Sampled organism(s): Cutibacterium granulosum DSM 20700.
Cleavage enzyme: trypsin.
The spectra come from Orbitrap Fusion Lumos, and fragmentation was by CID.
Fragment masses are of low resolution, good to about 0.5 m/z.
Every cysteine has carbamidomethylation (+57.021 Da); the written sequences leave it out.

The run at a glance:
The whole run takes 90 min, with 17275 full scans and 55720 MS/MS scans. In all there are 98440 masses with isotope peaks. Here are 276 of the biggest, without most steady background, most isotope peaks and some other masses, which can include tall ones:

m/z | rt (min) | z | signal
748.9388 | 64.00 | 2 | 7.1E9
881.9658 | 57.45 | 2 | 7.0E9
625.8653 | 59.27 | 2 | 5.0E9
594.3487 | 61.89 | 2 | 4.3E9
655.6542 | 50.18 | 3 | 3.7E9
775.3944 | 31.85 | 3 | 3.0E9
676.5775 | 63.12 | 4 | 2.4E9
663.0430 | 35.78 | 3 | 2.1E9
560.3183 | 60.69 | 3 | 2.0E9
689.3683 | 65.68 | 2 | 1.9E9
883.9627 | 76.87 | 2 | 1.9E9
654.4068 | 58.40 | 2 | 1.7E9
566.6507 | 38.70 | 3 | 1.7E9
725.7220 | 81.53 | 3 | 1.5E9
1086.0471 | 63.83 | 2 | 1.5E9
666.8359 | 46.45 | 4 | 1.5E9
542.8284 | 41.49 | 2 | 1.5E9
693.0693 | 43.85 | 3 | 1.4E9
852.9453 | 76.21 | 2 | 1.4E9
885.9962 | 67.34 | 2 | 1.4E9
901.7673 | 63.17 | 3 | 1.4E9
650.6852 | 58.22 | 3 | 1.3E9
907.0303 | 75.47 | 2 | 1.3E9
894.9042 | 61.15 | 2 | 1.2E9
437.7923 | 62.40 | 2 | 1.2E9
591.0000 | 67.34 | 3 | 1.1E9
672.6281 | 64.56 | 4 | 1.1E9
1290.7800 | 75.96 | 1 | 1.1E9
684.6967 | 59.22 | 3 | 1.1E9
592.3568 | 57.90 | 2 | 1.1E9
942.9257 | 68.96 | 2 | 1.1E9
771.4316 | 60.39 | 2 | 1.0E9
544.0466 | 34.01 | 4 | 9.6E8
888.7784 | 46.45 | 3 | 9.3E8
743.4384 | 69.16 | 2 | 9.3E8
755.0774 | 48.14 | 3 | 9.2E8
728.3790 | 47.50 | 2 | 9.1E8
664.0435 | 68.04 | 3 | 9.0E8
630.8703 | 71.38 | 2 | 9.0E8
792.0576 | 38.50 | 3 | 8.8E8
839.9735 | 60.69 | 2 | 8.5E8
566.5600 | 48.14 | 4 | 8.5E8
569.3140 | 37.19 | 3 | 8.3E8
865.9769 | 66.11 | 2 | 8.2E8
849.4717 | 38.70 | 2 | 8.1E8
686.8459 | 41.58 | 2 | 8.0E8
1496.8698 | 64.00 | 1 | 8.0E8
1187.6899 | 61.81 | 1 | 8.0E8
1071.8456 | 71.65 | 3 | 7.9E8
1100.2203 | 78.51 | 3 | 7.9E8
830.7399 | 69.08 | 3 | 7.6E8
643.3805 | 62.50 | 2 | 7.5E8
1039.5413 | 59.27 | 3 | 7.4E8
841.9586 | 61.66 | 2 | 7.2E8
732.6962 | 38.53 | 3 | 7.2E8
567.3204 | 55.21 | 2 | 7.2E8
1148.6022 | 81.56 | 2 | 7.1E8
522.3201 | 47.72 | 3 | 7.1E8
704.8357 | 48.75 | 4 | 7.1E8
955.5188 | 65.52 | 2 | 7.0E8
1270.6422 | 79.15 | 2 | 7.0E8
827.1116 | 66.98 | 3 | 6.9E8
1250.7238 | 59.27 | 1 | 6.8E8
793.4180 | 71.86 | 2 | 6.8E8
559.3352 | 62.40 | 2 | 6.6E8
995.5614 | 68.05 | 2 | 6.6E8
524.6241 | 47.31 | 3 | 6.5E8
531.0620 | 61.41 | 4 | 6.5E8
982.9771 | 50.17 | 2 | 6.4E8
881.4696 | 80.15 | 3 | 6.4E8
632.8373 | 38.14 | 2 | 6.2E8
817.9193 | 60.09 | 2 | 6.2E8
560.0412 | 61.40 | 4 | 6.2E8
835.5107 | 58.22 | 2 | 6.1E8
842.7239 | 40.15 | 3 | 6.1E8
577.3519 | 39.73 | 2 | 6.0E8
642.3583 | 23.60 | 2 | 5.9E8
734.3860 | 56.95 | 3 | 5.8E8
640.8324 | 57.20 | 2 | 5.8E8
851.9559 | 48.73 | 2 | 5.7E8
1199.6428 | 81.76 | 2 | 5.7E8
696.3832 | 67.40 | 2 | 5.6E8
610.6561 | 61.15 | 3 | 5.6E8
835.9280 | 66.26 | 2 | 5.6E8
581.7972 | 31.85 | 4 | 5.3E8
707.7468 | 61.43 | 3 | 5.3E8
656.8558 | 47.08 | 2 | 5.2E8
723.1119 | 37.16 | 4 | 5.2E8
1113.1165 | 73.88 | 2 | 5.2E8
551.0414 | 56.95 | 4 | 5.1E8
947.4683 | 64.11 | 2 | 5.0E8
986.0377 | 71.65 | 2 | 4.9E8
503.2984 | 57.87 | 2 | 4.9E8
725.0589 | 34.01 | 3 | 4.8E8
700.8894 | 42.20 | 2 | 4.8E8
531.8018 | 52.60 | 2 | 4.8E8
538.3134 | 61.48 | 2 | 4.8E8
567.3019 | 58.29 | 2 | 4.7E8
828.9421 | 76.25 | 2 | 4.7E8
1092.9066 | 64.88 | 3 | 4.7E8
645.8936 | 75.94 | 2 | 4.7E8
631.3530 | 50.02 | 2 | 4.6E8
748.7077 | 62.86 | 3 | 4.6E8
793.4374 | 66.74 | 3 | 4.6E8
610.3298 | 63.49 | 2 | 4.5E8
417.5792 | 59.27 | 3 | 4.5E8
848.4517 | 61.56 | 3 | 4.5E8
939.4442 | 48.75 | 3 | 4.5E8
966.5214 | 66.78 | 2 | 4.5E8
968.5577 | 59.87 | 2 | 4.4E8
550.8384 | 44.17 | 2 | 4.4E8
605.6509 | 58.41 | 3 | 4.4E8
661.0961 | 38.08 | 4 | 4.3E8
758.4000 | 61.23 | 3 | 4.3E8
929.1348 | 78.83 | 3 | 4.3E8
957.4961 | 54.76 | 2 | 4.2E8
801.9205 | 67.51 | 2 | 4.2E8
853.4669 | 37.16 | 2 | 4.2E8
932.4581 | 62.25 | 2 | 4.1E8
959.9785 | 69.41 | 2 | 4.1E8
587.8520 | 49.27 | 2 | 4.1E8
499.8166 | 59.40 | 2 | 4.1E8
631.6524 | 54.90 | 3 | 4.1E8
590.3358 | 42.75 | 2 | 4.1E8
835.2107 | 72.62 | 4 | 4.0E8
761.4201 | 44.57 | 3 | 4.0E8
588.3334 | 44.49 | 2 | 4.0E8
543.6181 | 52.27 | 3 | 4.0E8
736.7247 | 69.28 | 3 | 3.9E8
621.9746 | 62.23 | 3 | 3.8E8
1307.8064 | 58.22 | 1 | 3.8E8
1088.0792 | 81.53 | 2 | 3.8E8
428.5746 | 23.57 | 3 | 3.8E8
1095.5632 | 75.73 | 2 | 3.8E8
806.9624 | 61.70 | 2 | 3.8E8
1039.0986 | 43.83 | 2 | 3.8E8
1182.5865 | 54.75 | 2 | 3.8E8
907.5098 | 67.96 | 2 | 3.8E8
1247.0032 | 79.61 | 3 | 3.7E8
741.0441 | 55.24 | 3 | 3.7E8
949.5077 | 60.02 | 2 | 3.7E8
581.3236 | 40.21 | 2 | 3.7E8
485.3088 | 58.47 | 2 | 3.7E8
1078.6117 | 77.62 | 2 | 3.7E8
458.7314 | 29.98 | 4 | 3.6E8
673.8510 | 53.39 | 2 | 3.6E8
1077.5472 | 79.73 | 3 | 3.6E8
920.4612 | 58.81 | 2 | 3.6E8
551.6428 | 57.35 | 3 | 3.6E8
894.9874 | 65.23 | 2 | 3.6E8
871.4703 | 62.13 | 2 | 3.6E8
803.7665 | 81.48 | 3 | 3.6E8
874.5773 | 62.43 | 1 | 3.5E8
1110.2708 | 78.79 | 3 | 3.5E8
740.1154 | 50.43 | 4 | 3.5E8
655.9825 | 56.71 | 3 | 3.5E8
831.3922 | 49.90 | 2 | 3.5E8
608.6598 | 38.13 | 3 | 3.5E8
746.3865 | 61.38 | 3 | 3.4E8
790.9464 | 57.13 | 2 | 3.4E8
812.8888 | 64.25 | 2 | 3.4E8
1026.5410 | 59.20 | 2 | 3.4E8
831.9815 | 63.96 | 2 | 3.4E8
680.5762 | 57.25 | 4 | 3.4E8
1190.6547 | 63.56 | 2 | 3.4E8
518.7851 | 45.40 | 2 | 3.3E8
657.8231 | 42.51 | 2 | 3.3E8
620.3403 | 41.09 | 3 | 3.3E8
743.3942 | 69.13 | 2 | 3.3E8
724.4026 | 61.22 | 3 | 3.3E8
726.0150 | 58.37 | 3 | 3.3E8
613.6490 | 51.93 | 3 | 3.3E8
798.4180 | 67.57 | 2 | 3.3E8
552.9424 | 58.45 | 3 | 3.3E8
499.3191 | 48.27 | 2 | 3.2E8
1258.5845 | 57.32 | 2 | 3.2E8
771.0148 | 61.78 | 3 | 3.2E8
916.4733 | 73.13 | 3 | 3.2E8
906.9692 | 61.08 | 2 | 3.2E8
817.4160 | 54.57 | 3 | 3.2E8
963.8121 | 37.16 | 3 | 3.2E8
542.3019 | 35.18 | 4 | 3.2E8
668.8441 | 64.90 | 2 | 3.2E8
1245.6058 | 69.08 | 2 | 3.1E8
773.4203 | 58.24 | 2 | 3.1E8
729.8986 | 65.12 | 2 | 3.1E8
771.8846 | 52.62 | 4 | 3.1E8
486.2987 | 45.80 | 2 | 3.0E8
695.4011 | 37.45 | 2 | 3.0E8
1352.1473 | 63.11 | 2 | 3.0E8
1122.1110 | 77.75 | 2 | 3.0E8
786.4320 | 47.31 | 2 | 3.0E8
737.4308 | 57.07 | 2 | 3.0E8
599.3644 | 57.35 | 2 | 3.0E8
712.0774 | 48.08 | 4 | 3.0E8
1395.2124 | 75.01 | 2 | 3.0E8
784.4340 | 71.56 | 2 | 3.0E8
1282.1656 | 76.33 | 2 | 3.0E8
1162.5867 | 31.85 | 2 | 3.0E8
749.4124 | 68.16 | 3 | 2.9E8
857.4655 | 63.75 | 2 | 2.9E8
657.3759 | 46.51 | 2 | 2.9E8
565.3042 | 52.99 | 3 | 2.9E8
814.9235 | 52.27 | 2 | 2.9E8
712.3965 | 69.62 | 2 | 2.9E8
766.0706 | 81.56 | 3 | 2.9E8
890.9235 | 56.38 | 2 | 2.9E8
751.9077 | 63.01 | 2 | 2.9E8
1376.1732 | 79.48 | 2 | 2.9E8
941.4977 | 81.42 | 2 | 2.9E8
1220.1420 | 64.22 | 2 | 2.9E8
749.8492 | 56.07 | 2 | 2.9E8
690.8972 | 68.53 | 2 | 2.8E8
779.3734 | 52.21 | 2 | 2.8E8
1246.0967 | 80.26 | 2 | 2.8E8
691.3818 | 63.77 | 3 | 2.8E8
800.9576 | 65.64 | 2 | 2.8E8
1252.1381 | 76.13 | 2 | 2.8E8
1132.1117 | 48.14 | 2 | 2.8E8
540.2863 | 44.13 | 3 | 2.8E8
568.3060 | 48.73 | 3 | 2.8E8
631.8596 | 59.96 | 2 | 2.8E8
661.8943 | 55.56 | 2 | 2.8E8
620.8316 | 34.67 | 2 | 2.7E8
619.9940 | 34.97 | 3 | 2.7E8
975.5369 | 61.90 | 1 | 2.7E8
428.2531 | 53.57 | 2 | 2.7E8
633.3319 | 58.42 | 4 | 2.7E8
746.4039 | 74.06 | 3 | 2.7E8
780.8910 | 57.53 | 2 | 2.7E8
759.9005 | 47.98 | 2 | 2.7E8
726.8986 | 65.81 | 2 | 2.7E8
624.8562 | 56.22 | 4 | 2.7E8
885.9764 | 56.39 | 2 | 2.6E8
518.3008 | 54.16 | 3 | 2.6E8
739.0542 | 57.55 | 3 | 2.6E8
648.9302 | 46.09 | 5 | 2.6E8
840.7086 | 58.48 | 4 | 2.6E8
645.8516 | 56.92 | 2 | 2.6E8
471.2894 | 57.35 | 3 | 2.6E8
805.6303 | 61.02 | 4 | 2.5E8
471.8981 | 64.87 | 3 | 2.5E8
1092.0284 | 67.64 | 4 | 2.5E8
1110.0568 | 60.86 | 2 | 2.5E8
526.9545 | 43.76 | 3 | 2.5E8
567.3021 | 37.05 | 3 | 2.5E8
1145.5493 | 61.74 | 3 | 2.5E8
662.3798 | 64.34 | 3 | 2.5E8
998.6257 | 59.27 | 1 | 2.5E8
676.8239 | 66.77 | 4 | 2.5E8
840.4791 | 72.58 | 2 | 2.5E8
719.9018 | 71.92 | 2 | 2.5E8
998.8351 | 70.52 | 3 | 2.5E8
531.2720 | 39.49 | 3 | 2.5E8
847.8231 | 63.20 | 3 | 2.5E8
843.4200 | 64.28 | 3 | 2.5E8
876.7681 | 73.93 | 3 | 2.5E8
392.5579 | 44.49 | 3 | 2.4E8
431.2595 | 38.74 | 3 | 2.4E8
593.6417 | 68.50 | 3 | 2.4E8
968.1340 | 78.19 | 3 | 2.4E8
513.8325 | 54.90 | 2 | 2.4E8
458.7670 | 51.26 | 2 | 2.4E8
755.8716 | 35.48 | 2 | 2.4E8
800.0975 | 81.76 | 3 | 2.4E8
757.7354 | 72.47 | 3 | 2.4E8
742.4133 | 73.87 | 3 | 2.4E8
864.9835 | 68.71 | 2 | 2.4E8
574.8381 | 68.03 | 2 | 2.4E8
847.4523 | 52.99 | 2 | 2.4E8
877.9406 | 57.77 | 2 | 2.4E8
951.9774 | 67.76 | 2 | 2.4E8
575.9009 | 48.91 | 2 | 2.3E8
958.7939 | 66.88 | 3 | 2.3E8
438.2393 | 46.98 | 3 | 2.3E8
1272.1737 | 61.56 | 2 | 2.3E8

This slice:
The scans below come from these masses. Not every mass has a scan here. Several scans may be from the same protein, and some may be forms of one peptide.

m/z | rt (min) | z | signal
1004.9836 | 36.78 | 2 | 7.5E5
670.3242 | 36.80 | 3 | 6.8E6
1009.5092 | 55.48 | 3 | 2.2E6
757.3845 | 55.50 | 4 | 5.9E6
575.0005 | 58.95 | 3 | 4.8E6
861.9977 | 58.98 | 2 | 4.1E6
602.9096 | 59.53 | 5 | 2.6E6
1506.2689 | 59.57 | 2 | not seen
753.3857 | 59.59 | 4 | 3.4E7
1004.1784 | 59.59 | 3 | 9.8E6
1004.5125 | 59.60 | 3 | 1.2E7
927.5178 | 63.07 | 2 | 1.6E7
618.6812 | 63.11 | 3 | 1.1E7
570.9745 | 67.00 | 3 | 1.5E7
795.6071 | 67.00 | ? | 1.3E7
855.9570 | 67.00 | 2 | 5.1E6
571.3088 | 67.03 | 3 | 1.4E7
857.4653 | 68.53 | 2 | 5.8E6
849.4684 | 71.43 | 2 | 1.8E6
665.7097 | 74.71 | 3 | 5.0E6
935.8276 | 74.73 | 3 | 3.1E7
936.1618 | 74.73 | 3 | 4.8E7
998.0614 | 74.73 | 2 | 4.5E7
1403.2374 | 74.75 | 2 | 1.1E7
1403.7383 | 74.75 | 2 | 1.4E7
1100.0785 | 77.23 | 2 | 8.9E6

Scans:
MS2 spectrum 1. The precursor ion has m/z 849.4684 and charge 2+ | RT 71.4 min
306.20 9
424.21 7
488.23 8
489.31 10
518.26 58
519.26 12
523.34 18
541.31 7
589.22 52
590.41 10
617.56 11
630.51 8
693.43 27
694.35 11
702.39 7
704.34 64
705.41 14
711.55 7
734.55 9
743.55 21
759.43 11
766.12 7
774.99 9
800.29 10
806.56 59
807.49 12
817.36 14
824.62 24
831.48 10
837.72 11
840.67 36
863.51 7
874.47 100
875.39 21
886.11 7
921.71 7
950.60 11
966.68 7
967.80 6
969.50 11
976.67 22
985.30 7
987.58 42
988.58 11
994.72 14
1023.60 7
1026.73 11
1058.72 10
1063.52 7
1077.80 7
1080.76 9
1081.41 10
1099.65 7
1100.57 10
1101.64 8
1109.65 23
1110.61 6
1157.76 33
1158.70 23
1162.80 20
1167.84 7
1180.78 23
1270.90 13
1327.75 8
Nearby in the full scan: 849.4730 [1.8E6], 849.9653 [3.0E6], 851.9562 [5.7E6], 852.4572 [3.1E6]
Peak annotations:
  306.20 y2
  518.26 y4
  519.26 y4 isotope
  523.34 b6-H2O
  541.31 b6
  589.22 y5
  590.41 y5 isotope
  693.43 b8-H2O
  694.35 b8-H2O isotope
  704.34 y6
  705.41 y6 isotope
  711.55 b8
  734.55 y15-H2O++
  743.55 y15++
  774.99 b16++
  806.56 b9-H2O
  807.49 b9-H2O isotope
  817.36 y7
  824.62 b9
  840.67 precursor-H2O++
  863.51 b10-H2O
  874.47 y8
  875.39 y8 isotope
  966.68 a11
  976.67 b11-H2O
  987.58 y9
  988.58 y9 isotope
  994.72 b11
  1100.57 y10
  1101.64 y10 isotope
  1109.65 b12
  1110.61 b12 isotope
  1157.76 y11
  1158.70 y11 isotope
  1162.80 b13-H2O
  1180.78 b13
  1327.75 y13
Peptide call: VLGTGLGLLGIDAPDRM
Est. probability: 0.99

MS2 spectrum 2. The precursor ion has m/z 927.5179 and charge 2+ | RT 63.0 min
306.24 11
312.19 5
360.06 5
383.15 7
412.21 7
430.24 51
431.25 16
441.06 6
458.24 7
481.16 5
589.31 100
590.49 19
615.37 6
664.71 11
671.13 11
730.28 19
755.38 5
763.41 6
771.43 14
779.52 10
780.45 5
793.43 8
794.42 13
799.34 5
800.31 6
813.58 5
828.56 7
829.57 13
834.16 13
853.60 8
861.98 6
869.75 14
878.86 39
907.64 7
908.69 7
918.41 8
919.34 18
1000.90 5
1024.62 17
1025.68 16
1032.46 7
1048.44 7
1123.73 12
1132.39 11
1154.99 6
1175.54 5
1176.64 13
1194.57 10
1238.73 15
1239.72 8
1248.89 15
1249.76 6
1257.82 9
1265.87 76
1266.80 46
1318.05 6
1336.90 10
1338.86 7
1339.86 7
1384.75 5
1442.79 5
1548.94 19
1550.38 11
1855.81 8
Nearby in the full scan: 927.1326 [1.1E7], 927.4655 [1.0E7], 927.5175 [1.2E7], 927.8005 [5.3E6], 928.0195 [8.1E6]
Compared with scan 1, this peptide measures about 156.10 Da heavier. The peaks in common include that scan's y2 and y5. Shifted by that mass: scan 1's b12 to 1265.87 (b13 here), b13 to 1336.90 (b14 here).
Peak annotations:
  306.24 y2
  589.31 y5
  590.49 y5 isotope
  664.71 y13++
  799.34 y7-H2O
  1248.89 b13-NH3
  1249.76 b13-NH3 isotope
  1265.87 b13
  1266.80 b13 isotope
  1336.90 b14
  1548.94 b16
Peptide call: RVLGTGLGLLGIDAPDRM
Est. probability: 0.90

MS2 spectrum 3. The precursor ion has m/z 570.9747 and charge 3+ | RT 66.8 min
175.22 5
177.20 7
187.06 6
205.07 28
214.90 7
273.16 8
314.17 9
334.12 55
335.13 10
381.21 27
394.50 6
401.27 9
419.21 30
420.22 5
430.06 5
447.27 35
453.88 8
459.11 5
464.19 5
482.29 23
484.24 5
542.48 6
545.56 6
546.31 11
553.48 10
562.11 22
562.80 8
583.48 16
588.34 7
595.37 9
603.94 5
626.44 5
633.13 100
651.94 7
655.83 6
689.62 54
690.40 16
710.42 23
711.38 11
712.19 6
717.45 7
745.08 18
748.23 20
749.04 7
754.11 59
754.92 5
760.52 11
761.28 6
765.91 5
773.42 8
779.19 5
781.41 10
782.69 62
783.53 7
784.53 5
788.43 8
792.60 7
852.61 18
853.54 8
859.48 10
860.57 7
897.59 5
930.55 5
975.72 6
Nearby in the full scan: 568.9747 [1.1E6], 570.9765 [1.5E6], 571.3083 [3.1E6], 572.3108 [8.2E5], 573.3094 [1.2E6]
Peak annotations:
  177.20 a2
  187.06 b2-H2O
  205.07 b2
  334.12 b3
  381.21 y3
  419.21 a4
  447.27 b4
  464.19 y4-H2O
  482.29 y4
  546.31 b5
  583.48 y11++
  595.37 y5
  633.13 y12++
  689.62 y13++
  710.42 y6
  711.38 y6 isotope
  745.08 y14-H2O++
  754.11 y14++
  760.52 b7
  781.41 y7
  782.69 y15++
  852.61 y8
  853.54 y8 isotope
  859.48 b8
  860.57 b8 isotope
  930.55 b9
Peptide call: FGEIVDVVAADLTPHK
Est. probability: 0.99

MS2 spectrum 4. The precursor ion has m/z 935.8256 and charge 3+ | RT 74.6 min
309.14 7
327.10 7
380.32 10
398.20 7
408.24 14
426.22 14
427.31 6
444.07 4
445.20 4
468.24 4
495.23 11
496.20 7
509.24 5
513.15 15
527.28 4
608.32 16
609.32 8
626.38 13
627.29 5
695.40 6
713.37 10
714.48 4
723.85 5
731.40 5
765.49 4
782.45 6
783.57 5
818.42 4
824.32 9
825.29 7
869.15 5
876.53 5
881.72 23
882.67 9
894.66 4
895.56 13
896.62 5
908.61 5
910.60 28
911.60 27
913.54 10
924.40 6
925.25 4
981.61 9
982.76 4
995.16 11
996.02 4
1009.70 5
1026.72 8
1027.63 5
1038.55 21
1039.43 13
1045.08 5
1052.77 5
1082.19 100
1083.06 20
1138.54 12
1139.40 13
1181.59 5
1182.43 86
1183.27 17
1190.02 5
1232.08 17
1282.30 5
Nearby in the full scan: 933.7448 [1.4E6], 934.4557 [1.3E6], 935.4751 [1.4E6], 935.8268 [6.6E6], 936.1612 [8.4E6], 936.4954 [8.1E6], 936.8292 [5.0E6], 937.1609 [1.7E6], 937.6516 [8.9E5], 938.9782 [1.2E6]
Peak annotations:
  327.10 b4-H2O
  426.22 b5-H2O
  444.07 b5
  513.15 b6-H2O
  626.38 b7-H2O
  627.29 b7-H2O isotope
  713.37 b8-H2O
  714.48 b8-H2O isotope
  723.85 y14++
  731.40 b8
  818.42 b9
  824.32 y16++
  881.72 y17++
  910.60 y9
  981.61 y10
  982.76 y10 isotope
  1038.55 y20++
  1052.77 y11
  1138.54 y22++
  1181.59 y23++
Peptide call: EGGTVSLSSLLDEAEQHAAPNIALAAIK
Est. probability: 0.90

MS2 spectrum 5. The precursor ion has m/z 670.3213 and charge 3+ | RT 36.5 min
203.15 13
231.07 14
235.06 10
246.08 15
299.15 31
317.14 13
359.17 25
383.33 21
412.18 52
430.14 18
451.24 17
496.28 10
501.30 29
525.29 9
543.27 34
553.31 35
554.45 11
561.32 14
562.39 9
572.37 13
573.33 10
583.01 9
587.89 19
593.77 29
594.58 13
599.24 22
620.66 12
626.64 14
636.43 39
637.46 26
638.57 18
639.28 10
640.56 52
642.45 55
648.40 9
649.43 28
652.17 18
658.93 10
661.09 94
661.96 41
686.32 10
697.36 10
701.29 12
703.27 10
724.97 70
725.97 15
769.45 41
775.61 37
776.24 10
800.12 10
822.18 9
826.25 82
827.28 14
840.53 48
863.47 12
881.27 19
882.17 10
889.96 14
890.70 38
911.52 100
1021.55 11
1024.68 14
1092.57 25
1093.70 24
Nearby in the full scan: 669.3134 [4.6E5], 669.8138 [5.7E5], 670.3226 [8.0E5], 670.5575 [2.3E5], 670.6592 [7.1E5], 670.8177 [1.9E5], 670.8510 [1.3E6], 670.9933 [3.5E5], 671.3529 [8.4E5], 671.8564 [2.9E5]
Peak annotations:
  203.15 a2
  231.07 b2
  246.08 y2
  359.17 b3
  383.33 y3
  543.27 b5-H2O
  561.32 b5
  599.24 y5-H2O
  639.28 y11++
  724.97 y13++
  769.45 b14-H2O++
  775.61 y14++
  826.25 y15++
  840.53 y7-H2O
  889.96 y16++
  1021.55 y8
Peptide call: MVQTTGDTGPYLQYAHAR
Est. probability: 0.99

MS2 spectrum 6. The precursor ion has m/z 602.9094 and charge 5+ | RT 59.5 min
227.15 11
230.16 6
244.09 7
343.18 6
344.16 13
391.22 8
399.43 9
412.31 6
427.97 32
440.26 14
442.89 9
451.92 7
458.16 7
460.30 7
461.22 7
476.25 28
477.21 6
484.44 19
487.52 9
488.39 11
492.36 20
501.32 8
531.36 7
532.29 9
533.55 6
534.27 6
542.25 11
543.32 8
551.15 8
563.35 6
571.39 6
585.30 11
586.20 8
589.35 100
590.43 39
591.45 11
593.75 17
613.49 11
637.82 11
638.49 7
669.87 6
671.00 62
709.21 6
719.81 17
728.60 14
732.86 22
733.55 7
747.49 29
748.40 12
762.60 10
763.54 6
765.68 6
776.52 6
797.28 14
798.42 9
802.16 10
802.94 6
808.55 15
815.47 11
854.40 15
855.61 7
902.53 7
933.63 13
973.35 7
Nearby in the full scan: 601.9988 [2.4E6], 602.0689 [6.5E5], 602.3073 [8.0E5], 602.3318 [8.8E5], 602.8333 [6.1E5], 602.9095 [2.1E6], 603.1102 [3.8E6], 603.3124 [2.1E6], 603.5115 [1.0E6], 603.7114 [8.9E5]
Peak annotations:
  344.16 b6++
  391.22 y3
  399.43 y7++ or b7-H2O++
  427.97 y8++
  451.92 b8++
  458.16 b4-H2O
  476.25 b4
  477.21 b4 isotope
  484.44 y9++
  492.36 y14+++ or b9-H2O++
  501.32 b9++
  585.30 y5
  589.35 b5
  590.43 b5 isotope
  637.82 y18+++
  671.00 y19+++
  719.81 b20+++ or b13++
  815.47 b7
  854.40 y8
  902.53 b8
Peptide call: KAEFLPESVVAEHVGYGMVLGPDGHPFK
Est. probability: 0.99

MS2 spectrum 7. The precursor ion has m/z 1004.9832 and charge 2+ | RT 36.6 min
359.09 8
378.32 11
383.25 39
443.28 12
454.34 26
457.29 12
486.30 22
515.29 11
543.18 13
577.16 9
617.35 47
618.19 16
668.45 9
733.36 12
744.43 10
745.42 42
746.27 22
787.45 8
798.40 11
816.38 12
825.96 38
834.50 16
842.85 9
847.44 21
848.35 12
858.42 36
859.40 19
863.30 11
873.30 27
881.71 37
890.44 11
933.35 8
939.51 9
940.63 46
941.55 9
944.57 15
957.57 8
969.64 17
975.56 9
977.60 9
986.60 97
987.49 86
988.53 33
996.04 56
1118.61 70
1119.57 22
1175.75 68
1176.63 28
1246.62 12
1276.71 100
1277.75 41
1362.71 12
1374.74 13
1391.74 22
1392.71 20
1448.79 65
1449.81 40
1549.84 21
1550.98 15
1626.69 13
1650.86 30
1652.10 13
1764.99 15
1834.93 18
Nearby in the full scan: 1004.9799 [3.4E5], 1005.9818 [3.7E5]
The same neutral mass as scan 5, in a different charge state and at about the same time. The peaks in common include that scan's b3, y3 and y15++.
Peak annotations:
  359.09 b3
  383.25 y3
  443.28 b4-NH3
  454.34 y4
  617.35 y5
  618.19 y5 isotope
  733.36 b7
  745.42 y6
  746.27 y6 isotope
  816.38 b8-H2O
  825.96 y15++
  834.50 b8
  858.42 y7
  859.40 y7 isotope
  939.51 y17++
  996.04 precursor-H2O++
  1118.61 y9
  1119.57 y9 isotope
  1175.75 y10
  1176.63 y10 isotope
  1246.62 b12-H2O
  1276.71 y11
  1277.75 y11 isotope
  1374.74 b13-H2O or y12-NH3
  1391.74 y12
  1392.71 b13
  1448.79 y13
  1449.81 y13 isotope
  1549.84 y14
  1550.98 y14 isotope
  1626.69 b15
  1650.86 y15
  1834.93 b17
Peptide call: MVQTTGDTGPYLQYAHAR
Est. probability: 0.99

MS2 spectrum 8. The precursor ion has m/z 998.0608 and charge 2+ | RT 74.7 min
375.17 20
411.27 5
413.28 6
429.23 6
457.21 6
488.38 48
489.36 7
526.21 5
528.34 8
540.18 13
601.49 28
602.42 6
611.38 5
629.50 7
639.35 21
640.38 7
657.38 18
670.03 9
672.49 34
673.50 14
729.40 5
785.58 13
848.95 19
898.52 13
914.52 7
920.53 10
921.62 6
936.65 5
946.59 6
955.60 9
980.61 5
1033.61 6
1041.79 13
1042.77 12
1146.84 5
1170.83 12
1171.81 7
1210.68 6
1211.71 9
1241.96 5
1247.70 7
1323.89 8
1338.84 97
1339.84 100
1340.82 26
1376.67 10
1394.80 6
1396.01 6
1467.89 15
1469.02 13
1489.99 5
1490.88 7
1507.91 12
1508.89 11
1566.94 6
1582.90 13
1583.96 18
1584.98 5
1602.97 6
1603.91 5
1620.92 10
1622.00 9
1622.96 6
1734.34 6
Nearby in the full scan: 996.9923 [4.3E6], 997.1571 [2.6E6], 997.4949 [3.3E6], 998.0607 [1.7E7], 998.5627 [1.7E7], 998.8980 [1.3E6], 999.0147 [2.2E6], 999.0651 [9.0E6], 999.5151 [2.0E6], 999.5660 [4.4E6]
Peak annotations:
  375.17 y3
  413.28 b4
  488.38 y4
  489.36 y4 isotope
  528.34 b5
  601.49 y5
  602.42 y5 isotope
  629.50 a6
  639.35 b6-H2O
  657.38 b6
  670.03 y12++
  672.49 y6
  673.50 y6 isotope
  785.58 y7
  848.95 y15++
  936.65 b9-H2O
  1041.79 y9
  1170.83 y10
  1171.81 y10 isotope
  1210.68 b11
  1323.89 b12
  1338.84 y12
  1339.84 y12 isotope
  1376.67 b13-H2O
  1394.80 b13
  1467.89 y13
  1469.02 y13 isotope
  1489.99 b14-H2O
  1490.88 b14-NH3
  1507.91 b14
  1508.89 b14 isotope
  1582.90 y14
  1602.97 b15-H2O
  1620.92 b15
  1622.00 b15 isotope
Peptide call: VTVLDEPAEQQLALLLSR
Est. probability: 0.99

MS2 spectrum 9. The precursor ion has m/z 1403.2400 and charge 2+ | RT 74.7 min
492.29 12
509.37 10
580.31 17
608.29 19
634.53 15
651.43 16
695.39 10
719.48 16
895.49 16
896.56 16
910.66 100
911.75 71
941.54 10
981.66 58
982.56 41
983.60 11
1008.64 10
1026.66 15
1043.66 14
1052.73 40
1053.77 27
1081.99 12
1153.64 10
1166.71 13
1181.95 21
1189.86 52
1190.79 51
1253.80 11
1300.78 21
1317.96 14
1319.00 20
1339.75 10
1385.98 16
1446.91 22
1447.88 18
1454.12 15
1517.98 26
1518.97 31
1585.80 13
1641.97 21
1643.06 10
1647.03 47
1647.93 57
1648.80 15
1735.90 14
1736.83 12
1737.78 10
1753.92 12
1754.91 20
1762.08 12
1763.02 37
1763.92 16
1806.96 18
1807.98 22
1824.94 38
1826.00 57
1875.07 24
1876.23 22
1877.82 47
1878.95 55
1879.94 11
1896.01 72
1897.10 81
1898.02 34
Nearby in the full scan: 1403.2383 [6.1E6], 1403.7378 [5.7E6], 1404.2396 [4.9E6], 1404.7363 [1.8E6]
Same neutral mass as scan 4, in a different charge state and at about the same time. The peaks in common include scan 4's y9, y10, y11 and y23++.
Peak annotations:
  910.66 y9
  911.75 y9 isotope
  981.66 y10
  982.56 y10 isotope
  1026.66 b11-H2O
  1052.73 y11
  1053.77 y11 isotope
  1181.95 y23++
  1189.86 y12
  1300.78 y13-NH3
  1317.96 y13
  1446.91 y14
  1447.88 y14 isotope
  1517.98 y15
  1647.03 y16
  1647.93 y16 isotope
  1735.90 b17-H2O
  1736.83 b17-H2O isotope
  1753.92 b17
  1762.08 y17
  1806.96 b18-H2O
  1807.98 b18-NH3
  1824.94 b18
  1875.07 y18
  1876.23 y18 isotope
  1896.01 b19
  1897.10 b19 isotope
Peptide call: EGGTVSLSSLLDEAEQHAAPNIALAAIK
Est. probability: 0.90

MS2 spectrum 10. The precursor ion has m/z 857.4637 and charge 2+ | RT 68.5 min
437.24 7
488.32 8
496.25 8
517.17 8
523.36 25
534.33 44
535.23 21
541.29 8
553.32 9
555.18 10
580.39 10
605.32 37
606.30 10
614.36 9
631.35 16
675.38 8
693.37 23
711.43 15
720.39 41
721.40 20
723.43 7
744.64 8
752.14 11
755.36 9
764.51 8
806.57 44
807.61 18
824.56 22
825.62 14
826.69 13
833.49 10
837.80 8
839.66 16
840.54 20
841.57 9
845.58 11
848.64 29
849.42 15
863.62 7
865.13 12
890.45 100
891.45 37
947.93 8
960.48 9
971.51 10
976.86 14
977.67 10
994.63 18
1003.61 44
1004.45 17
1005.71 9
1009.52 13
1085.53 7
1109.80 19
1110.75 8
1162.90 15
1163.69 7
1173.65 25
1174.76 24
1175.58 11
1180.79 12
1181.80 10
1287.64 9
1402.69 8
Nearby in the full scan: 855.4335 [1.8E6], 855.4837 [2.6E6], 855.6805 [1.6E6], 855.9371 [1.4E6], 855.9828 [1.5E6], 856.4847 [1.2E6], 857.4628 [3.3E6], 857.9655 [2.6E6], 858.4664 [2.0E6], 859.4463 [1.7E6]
Against scan 1, this peptide measures about 15.99 Da heavier. The peaks in common include scan 1's b6, b8, b9, b11, b12 and b13. Moved by the same mass: that scan's y4 to 534.33, y5 to 605.32, y6 to 720.39, y7 to 833.49, y8 to 890.45.
Peak annotations:
  437.24 y3
  523.36 b6-H2O
  534.33 y4
  535.23 y4 isotope
  541.29 b6
  580.39 b7-H2O
  605.32 y5
  606.30 y5 isotope
  711.43 b8
  720.39 y6
  721.40 y6 isotope
  806.57 b9-H2O
  807.61 b9-H2O isotope
  824.56 b9
  825.62 b9 isotope
  833.49 y7
  848.64 precursor-H2O++
  863.62 b10-H2O
  890.45 y8
  891.45 y8 isotope
  994.63 b11
  1003.61 y9
  1004.45 y9 isotope
  1109.80 b12
  1110.75 b12 isotope
  1173.65 y11
  1180.79 b13
  1181.80 b13 isotope
Peptide call: VLGTGLGLLGIDAPDRM[+15.9949]
Est. probability: 0.99

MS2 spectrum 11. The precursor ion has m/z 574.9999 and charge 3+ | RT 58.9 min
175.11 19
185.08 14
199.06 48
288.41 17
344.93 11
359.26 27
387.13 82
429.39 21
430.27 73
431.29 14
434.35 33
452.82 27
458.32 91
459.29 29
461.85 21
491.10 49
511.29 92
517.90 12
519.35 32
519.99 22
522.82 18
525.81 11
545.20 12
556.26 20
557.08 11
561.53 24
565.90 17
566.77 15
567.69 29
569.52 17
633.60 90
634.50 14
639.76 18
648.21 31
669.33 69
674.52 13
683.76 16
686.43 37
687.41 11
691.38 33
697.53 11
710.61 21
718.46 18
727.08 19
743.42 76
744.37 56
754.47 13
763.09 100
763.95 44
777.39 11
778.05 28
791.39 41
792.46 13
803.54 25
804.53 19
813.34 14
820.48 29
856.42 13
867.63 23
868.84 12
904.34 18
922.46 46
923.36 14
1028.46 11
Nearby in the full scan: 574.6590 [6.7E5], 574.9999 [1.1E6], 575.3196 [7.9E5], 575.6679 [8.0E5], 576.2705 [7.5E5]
Peak annotations:
  175.11 y1
  387.13 y3
  434.35 b9++
  458.32 y4
  459.29 y4 isotope
  491.10 b10++
  519.35 b11++
  633.60 b13++
  686.43 y6
  687.41 y6 isotope
  697.53 b7
  743.42 y7
  754.47 b8
  856.42 y8
  867.63 b9
Peptide call: RVLGTGLGLLGIDAPDR
Est. probability: 0.99

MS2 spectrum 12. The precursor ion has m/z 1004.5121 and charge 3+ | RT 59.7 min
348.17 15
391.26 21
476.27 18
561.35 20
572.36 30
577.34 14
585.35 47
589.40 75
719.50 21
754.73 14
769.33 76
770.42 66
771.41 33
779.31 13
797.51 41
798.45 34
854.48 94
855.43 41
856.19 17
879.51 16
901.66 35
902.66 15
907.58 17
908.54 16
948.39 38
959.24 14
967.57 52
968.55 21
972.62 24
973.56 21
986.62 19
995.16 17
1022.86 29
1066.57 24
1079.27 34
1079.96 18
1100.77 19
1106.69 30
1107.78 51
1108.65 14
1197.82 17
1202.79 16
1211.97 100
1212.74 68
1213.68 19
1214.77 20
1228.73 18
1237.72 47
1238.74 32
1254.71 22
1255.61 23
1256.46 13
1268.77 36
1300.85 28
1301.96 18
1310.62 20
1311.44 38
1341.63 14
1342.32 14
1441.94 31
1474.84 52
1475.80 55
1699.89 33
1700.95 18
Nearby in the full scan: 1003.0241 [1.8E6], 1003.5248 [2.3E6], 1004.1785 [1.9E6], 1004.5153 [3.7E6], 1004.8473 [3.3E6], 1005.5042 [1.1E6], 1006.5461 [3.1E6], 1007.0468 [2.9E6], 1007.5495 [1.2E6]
Peak annotations:
  391.26 y3
  476.27 b4
  561.35 a5
  572.36 b5-NH3
  585.35 y5
  589.40 b5
  719.50 b13++
  769.33 b14++
  797.51 y7 or b15++
  854.48 y8
  855.43 y8 isotope
  907.58 b17++
  967.57 y9
  968.55 y9 isotope
  1022.86 b19++
  1066.57 y10
  1079.27 b20++
  1100.77 b10
  1107.78 b21++
  1202.79 y23-H2O++
  1211.97 y23++
  1254.71 y12
  1300.85 b12
  1301.96 b12 isotope
  1310.62 b25++
  1341.63 y25++
  1441.94 y27++
  1474.84 y14
  1475.80 y14 isotope
Peptide call: KAEFLPESVVAEHVGYGMVLGPDGHPFK isolated at M+1
Est. probability: 0.99

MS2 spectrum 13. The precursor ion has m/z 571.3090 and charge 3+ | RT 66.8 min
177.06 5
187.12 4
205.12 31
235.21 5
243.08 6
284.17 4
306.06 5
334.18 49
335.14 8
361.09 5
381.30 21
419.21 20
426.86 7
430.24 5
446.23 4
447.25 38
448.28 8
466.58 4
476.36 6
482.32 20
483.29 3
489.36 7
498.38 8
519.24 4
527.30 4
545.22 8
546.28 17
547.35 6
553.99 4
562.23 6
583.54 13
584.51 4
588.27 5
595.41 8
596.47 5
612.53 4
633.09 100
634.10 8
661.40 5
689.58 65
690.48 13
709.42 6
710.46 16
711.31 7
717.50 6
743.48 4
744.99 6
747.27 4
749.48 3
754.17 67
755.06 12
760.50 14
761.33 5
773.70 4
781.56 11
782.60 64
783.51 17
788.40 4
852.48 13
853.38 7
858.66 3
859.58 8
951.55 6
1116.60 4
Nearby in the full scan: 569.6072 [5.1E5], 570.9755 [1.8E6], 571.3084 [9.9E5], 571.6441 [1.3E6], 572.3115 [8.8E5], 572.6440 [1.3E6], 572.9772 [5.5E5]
Peak annotations:
  177.06 a2
  187.12 b2-H2O
  205.12 b2
  284.17 y2
  334.18 b3
  381.30 y3
  419.21 a4
  426.86 y8++
  447.25 b4
  448.28 b4 isotope
  476.36 y9++
  482.32 y4
  483.29 y4 isotope
  546.28 b5
  547.35 b5 isotope
  583.54 y11++
  595.41 y5
  633.09 y12++
  661.40 b6
  689.58 y13++
  710.46 y6
  711.31 y6 isotope
  754.17 y14++
  760.50 b7
  761.33 b7 isotope
  781.56 y7
  782.60 y15++
  852.48 y8
  853.38 y8 isotope
  859.58 b8
  951.55 y9
  1116.60 b11
Peptide call: FGEIVDVVAADLTPHK isolated at M+1
Est. probability: 0.99

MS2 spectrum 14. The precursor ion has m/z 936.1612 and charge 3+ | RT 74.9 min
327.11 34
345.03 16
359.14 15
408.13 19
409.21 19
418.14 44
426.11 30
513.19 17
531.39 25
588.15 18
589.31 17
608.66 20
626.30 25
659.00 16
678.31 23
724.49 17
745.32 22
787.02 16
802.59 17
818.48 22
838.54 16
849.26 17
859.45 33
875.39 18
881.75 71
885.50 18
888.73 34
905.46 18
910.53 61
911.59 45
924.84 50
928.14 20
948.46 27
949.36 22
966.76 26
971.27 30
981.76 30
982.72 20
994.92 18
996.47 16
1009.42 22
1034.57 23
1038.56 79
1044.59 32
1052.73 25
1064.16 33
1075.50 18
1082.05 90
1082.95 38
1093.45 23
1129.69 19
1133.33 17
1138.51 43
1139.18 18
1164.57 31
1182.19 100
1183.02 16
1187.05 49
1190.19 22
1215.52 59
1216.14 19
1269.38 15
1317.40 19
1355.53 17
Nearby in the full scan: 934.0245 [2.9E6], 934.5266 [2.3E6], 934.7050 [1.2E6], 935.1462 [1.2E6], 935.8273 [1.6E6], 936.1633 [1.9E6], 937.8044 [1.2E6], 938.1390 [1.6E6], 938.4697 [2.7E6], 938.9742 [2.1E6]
Against scan 4, this peptide measures about 1.01 Da heavier. Shared peaks include scan 4's b9, y17++, y20++ and y22++.
Peak annotations:
  327.11 b4-H2O
  345.03 b4
  513.19 b6-H2O
  531.39 b6
  626.30 b7-H2O or y18+++
  724.49 y14++
  745.32 b15++
  818.48 b9
  881.75 y17++
  948.46 b19++
  994.92 y19++
  1038.56 y20++
  1044.59 b11
  1082.05 y21++
  1138.51 y22++
  1182.19 y23++
Peptide call: EGGTVSLSSLLDEAEQHAAPN[+0.9840]IALAAIK
Est. probability: 0.75
Could also be: EGGTVSLSSLLDEAEQ[+0.9840]HAAPNIALAAIK [0.15]

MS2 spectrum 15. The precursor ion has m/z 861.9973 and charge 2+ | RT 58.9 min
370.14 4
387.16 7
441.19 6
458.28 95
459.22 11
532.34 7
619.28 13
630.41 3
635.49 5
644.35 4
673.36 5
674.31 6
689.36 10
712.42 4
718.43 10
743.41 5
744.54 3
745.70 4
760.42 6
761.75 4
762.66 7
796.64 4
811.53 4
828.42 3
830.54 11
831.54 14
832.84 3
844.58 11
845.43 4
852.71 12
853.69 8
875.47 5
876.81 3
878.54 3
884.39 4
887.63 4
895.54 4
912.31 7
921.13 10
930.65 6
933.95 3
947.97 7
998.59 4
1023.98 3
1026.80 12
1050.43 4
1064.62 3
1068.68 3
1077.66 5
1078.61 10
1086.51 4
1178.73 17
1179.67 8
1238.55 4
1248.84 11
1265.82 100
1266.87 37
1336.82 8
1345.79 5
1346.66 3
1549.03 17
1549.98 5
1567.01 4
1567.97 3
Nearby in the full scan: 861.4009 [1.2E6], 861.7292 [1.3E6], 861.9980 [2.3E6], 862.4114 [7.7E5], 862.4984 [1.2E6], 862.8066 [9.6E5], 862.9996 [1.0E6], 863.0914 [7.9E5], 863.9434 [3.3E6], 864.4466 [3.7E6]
Same neutral mass as scan 11, at another charge and at about the same time. The peaks in common include scan 11's y3, y4 and y7.
Peak annotations:
  370.14 y3-NH3
  387.16 y3
  441.19 y4-NH3
  458.28 y4
  459.22 y4 isotope
  743.41 y7
  744.54 y7 isotope
  852.71 precursor-H2O++
  1026.80 y10
  1178.73 y12-H2O
  1179.67 y12-H2O isotope
  1248.84 b13-NH3
  1265.82 b13
  1266.87 b13 isotope
  1549.03 b16
  1567.01 y16
  1567.97 y16 isotope
Peptide call: RVLGTGLGLLGIDAPDR
Est. probability: 0.90

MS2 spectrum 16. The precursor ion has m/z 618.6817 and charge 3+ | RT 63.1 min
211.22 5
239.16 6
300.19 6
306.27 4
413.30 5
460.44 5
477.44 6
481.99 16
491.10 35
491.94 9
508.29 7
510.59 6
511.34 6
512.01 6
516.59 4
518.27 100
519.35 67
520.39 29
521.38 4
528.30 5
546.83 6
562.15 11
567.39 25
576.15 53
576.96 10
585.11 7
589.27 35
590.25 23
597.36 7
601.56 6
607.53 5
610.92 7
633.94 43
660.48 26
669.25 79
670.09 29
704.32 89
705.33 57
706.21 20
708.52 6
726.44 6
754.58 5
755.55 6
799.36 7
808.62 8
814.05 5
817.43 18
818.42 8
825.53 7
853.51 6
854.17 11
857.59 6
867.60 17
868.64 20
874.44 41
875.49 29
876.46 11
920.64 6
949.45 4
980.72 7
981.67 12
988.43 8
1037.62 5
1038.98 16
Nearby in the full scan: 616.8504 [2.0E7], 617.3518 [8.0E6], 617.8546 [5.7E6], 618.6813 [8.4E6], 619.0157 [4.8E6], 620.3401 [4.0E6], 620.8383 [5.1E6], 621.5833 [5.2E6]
Against scan 15, the neutral mass is about 131.04 Da heavier. Shifted by that mass: that scan's y3 to 518.27 (y4 here), y4 to 589.27 (y5 here), y7 to 874.44 (y8 here).
Peak annotations:
  211.22 y3++
  239.16 b2-NH3
  306.27 y2
  481.99 b10-H2O++
  491.10 b10++
  518.27 y4
  576.15 b12++
  589.27 y5
  669.25 b14++
  704.32 y6
  726.44 a8
  754.58 b8
  799.36 y7-H2O
  817.43 y7
  818.42 y7 isotope
  867.60 b9
  874.44 y8
  875.49 y8 isotope
  980.72 b10
  1037.62 b11
Peptide call: RVLGTGLGLLGIDAPDRM
Est. probability: 0.99

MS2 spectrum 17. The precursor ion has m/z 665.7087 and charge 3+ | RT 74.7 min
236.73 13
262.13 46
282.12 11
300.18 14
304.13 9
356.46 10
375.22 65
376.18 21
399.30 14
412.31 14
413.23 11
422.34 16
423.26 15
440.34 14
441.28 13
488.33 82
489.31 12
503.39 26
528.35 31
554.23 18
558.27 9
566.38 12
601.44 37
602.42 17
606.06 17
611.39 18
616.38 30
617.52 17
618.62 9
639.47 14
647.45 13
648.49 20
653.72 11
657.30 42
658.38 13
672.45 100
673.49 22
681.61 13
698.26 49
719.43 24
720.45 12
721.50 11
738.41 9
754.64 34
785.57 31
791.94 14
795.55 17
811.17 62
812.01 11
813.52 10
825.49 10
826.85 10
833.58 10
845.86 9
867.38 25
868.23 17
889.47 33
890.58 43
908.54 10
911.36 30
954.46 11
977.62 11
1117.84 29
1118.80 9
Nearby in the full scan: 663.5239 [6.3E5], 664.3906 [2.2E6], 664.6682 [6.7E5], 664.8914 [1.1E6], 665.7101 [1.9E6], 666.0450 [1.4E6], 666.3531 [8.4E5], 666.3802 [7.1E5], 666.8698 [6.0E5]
The same neutral mass as scan 8, in a different charge state and at about the same time. Recurring here: that scan's b5, b6, y3, y4, y5, y6 and y7.
Peak annotations:
  262.13 y2
  300.18 b3
  375.22 y3
  376.18 y3 isotope
  488.33 y4
  489.31 y4 isotope
  528.35 b5
  601.44 y5
  602.42 y5 isotope
  606.06 b11++
  657.30 b6
  658.38 b6 isotope
  672.45 y6
  673.49 y6 isotope
  698.26 b13++
  754.64 b14++
  785.57 y7
  791.94 y14++
  811.17 b15++
  825.49 b8
  911.36 b17++
  954.46 b9
Peptide call: VTVLDEPAEQQLALLLSR
Est. probability: 0.99

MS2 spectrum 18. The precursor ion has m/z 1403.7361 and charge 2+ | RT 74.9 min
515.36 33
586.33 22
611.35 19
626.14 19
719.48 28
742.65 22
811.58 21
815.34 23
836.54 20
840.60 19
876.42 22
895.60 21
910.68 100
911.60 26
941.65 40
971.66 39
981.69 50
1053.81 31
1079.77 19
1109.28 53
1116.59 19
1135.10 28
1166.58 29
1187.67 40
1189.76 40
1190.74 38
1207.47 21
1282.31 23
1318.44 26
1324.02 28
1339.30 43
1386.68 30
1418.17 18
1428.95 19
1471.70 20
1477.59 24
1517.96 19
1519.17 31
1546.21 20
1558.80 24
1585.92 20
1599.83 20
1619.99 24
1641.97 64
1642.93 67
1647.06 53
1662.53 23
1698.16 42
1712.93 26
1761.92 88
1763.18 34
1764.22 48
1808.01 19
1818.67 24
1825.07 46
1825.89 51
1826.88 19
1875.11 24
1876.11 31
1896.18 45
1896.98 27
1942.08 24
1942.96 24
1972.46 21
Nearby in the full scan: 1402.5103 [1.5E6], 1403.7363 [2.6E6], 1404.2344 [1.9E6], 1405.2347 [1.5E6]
Peak annotations:
  515.36 y5
  586.33 y6
  910.68 y9
  911.60 y9 isotope
  981.69 y10
  1189.76 y12
  1428.95 y14-H2O
  1517.96 y15
  1599.83 b16-NH3
  1647.06 y16
  1761.92 y17
  1808.01 b18-NH3
  1825.07 b18
  1825.89 b18 isotope
  1875.11 y18
  1876.11 y18 isotope
  1896.18 b19
Peptide call: EGGTVSLSSLLDEAEQHAAPNIALAAIK isolated at M+1
Est. probability: 0.85
Could also be: EGGTVSLSSLLDEAEQ[+0.9840]HAAPNIALAAIK [0.05]
A deamidated peptide is hard to tell from a heavier isotope of the unmodified one.

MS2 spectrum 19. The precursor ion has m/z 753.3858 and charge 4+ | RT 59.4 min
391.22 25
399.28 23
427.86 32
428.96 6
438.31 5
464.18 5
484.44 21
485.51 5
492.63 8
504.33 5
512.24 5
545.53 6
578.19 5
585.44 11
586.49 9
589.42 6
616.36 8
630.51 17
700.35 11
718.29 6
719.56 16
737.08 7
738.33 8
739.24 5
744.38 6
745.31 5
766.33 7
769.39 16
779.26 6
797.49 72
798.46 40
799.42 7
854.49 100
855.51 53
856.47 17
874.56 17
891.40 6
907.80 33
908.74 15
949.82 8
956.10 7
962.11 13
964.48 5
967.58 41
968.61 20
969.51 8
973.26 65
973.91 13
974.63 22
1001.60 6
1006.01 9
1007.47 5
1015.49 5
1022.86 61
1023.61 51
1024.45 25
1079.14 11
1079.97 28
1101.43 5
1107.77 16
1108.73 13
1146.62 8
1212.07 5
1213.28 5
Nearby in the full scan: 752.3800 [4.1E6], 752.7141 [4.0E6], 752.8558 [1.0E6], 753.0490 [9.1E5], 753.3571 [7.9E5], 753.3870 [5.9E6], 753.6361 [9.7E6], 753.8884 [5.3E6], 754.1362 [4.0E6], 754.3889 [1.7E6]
The same neutral mass as scan 6, in a different charge state and at about the same time. Recurring here: that scan's b5, y3, y5, y8, y8++ and y9++.
Peak annotations:
  391.22 y3
  399.28 y7++ or b7-H2O++
  427.86 y8++
  484.44 y9++
  492.63 y14+++ or b9-H2O++
  585.44 y5
  589.42 b5
  700.35 y6
  719.56 b13++
  738.33 y14++
  769.39 b14++
  797.49 y7
  798.46 y7 isotope
  854.49 y8
  855.51 y8 isotope
  874.56 a8 or b25+++
  907.80 b17++
  967.58 y9
  968.61 y9 isotope
  973.26 b18++
  1001.60 b9
  1022.86 b19++
  1079.14 b20++
  1107.77 b21++
Peptide call: KAEFLPESVVAEHVGYGMVLGPDGHPFK
Est. probability: 0.99

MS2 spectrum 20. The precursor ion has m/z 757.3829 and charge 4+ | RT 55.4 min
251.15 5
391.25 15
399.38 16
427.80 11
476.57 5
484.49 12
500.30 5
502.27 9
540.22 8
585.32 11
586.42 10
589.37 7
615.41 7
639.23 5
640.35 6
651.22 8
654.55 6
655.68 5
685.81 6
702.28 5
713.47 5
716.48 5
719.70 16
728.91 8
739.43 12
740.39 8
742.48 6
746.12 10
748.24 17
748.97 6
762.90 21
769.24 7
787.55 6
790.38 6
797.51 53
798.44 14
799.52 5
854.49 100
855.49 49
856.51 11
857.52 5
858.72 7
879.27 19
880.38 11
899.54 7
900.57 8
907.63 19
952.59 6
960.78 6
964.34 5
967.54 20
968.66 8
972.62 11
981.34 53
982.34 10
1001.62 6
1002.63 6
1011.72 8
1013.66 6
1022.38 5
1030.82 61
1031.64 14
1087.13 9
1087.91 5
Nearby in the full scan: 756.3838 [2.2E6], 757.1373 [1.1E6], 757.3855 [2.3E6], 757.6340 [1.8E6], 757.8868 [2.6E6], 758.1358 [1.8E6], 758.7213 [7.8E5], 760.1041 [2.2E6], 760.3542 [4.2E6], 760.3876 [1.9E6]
Compared with scan 19, the neutral mass is about 15.99 Da heavier. The peaks in common include that scan's b9, b17++, y3, y5, y8, y8++, y9 and y9++. Moved by the same mass, divided by the ion's charge: scan 19's b18++ to 981.34, b19++ to 1030.82, b20++ to 1087.13, y14++ to 746.12.
Peak annotations:
  391.25 y3
  399.38 y7++ or b7-H2O++
  427.80 y8++
  484.49 y9++
  585.32 y5
  589.37 b5
  746.12 y14++
  797.51 y7 or b15++
  854.49 y8
  855.49 y8 isotope
  879.27 b16++
  907.63 b17++
  967.54 y9
  968.66 y9 isotope
  981.34 b18++
  1001.62 b9
  1013.66 y19++
  1030.82 b19++
  1087.13 b20++
Peptide call: KAEFLPESVVAEHVGYGM[+15.9949]VLGPDGHPFK
Est. probability: 0.99

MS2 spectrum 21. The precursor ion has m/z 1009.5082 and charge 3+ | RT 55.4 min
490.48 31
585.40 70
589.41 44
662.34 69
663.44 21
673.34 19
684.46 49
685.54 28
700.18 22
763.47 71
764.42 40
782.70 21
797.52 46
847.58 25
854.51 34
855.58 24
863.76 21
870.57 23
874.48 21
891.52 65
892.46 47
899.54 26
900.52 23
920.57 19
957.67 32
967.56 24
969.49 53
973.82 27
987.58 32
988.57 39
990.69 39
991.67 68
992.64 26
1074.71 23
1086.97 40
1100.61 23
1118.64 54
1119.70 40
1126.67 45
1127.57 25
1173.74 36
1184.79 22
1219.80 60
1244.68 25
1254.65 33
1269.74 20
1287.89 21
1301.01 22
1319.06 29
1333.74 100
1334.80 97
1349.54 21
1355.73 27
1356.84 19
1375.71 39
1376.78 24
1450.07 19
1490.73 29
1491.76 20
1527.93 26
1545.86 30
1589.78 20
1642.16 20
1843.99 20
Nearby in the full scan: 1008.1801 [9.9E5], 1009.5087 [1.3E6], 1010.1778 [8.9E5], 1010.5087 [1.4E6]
The same neutral mass as scan 20, in a different charge state and at about the same time. Recurring here: scan 20's b5, b20++, y5, y8 and y9.
Peak annotations:
  585.40 y5
  589.41 b5
  700.18 y6
  797.52 y7 or b15++
  854.51 y8
  855.58 y8 isotope
  874.48 a8
  967.56 y9
  1086.97 b20++
  1100.61 b10
  1219.80 y23++
  1319.06 b25++
  1349.54 y25++
  1450.07 y27++
  1490.73 y14
  1491.76 y14 isotope
  1589.78 y15
Peptide call: KAEFLPESVVAEHVGYGM[+15.9949]VLGPDGHPFK
Est. probability: 0.90

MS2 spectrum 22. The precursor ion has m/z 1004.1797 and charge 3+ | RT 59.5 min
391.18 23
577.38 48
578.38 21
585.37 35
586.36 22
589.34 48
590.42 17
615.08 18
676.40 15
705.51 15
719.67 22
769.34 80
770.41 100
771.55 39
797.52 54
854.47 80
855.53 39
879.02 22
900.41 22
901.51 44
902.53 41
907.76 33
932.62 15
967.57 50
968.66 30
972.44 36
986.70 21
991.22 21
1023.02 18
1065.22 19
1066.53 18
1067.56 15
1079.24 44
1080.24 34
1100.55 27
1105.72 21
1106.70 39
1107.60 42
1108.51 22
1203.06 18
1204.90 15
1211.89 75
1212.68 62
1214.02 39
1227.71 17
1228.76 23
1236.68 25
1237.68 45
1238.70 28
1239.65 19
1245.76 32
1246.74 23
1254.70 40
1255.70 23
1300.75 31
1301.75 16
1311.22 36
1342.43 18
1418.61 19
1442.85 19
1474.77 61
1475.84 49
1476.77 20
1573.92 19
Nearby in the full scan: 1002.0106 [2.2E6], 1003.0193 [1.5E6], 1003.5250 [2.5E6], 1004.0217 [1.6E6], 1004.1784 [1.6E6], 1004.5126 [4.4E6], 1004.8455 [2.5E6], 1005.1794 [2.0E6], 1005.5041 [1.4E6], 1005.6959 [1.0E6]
The same neutral mass as scan 19, at another charge and at about the same time. Recurring here: scan 19's b14++, b17++, b20++, b21++, y3, y5, y8 and y9.
Peak annotations:
  391.18 y3
  585.37 y5
  589.34 b5
  590.42 b5 isotope
  719.67 b13++
  769.34 b14++
  797.52 y7 or b15++
  854.47 y8
  855.53 y8 isotope
  879.02 b16++
  907.76 b17++
  967.57 y9
  968.66 y9 isotope
  1066.53 y10
  1079.24 b20++
  1100.55 b10
  1107.60 b21++
  1204.90 b23-H2O++
  1211.89 y23++
  1214.02 b23++
  1236.68 y12-H2O
  1237.68 y12-NH3
  1238.70 y12-NH3 isotope
  1254.70 y12
  1255.70 y12 isotope
  1300.75 b12
  1301.75 b12 isotope
  1474.77 y14
  1475.84 y14 isotope
  1573.92 y15
Peptide call: KAEFLPESVVAEHVGYGMVLGPDGHPFK
Est. probability: 0.99

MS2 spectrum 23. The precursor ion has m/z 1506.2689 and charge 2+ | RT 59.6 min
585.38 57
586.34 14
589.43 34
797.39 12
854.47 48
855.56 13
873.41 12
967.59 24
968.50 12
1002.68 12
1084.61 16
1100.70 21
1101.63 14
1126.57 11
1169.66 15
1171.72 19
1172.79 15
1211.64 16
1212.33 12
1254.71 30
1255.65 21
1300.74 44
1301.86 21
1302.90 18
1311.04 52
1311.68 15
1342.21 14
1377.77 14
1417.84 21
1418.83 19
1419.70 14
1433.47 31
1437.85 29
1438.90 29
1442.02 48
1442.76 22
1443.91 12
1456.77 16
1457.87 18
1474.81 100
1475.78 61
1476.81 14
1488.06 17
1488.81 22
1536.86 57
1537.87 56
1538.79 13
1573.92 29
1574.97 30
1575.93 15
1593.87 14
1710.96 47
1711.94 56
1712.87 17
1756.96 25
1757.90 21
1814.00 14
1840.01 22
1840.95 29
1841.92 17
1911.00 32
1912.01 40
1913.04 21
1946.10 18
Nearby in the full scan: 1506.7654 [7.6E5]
Peak annotations:
  585.38 y5
  586.34 y5 isotope
  589.43 b5
  797.39 y7
  854.47 y8
  855.56 y8 isotope
  967.59 y9
  968.50 y9 isotope
  1100.70 b10
  1101.63 b10 isotope
  1171.72 b11
  1172.79 b11 isotope
  1211.64 y23++
  1254.71 y12
  1255.65 y12 isotope
  1300.74 b12
  1301.86 b12 isotope
  1417.84 y13
  1418.83 y13 isotope
  1437.85 b13
  1438.90 b13 isotope
  1442.02 y27++
  1456.77 y14-H2O
  1474.81 y14
  1475.78 y14 isotope
  1536.86 b14
  1537.87 b14 isotope
  1573.92 y15
  1574.97 y15 isotope
  1593.87 b15
  1710.96 y16
  1711.94 y16 isotope
  1756.96 b16
  1757.90 b16 isotope
  1814.00 b17
  1840.01 y17
  1840.95 y17 isotope
  1911.00 y18
  1912.01 y18 isotope
Peptide call: KAEFLPESVVAEHVGYGMVLGPDGHPFK isolated at M+1
Est. probability: 0.99

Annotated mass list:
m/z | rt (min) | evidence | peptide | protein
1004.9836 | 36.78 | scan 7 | MVQTTGDTGPYLQYAHAR | argS
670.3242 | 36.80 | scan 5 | MVQTTGDTGPYLQYAHAR | argS
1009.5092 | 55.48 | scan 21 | KAEFLPESVVAEHVGYGM[+15.9949]VLGPDGHPFK | argS
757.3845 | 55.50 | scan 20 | KAEFLPESVVAEHVGYGM[+15.9949]VLGPDGHPFK | argS
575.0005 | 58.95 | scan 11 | RVLGTGLGLLGIDAPDR | argS
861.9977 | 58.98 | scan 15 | RVLGTGLGLLGIDAPDR | argS
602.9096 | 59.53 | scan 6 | KAEFLPESVVAEHVGYGMVLGPDGHPFK | argS
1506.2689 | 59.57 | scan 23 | KAEFLPESVVAEHVGYGMVLGPDGHPFK isolated at M+1 | argS
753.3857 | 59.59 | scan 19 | KAEFLPESVVAEHVGYGMVLGPDGHPFK | argS
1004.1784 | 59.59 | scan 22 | KAEFLPESVVAEHVGYGMVLGPDGHPFK | argS
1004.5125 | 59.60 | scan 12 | KAEFLPESVVAEHVGYGMVLGPDGHPFK isolated at M+1 | argS
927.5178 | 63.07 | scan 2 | RVLGTGLGLLGIDAPDRM | argS
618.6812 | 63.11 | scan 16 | RVLGTGLGLLGIDAPDRM | argS
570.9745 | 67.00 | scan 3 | FGEIVDVVAADLTPHK | argS
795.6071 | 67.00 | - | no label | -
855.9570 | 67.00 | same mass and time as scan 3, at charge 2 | FGEIVDVVAADLTPHK | argS
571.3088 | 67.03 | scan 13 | FGEIVDVVAADLTPHK isolated at M+1 | argS
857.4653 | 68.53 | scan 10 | VLGTGLGLLGIDAPDRM[+15.9949] | argS
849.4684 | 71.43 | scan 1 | VLGTGLGLLGIDAPDRM | argS
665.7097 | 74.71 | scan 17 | VTVLDEPAEQQLALLLSR | argS
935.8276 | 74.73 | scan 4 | EGGTVSLSSLLDEAEQHAAPNIALAAIK | argS
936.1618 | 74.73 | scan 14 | EGGTVSLSSLLDEAEQHAAPN[+0.9840]IALAAIK (uncertain) | argS
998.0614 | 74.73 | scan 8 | VTVLDEPAEQQLALLLSR | argS
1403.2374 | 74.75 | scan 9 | EGGTVSLSSLLDEAEQHAAPNIALAAIK | argS
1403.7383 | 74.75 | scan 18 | EGGTVSLSSLLDEAEQHAAPNIALAAIK isolated at M+1 | argS
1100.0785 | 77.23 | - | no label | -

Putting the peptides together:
- Scans 1, 2, 3, 4, 5, 6, 7, 8, 9, 10, 11, 12, 13, 14, 15, 16, 17, 18, 19, 20, 21, 22 and 23: 8 peptides of Arginine--tRNA ligase (argS, A0A9X5LTM4). These scans cover residues 370-397, 400-427, 446-463, 493-526 and 567-584 of its 584 residues.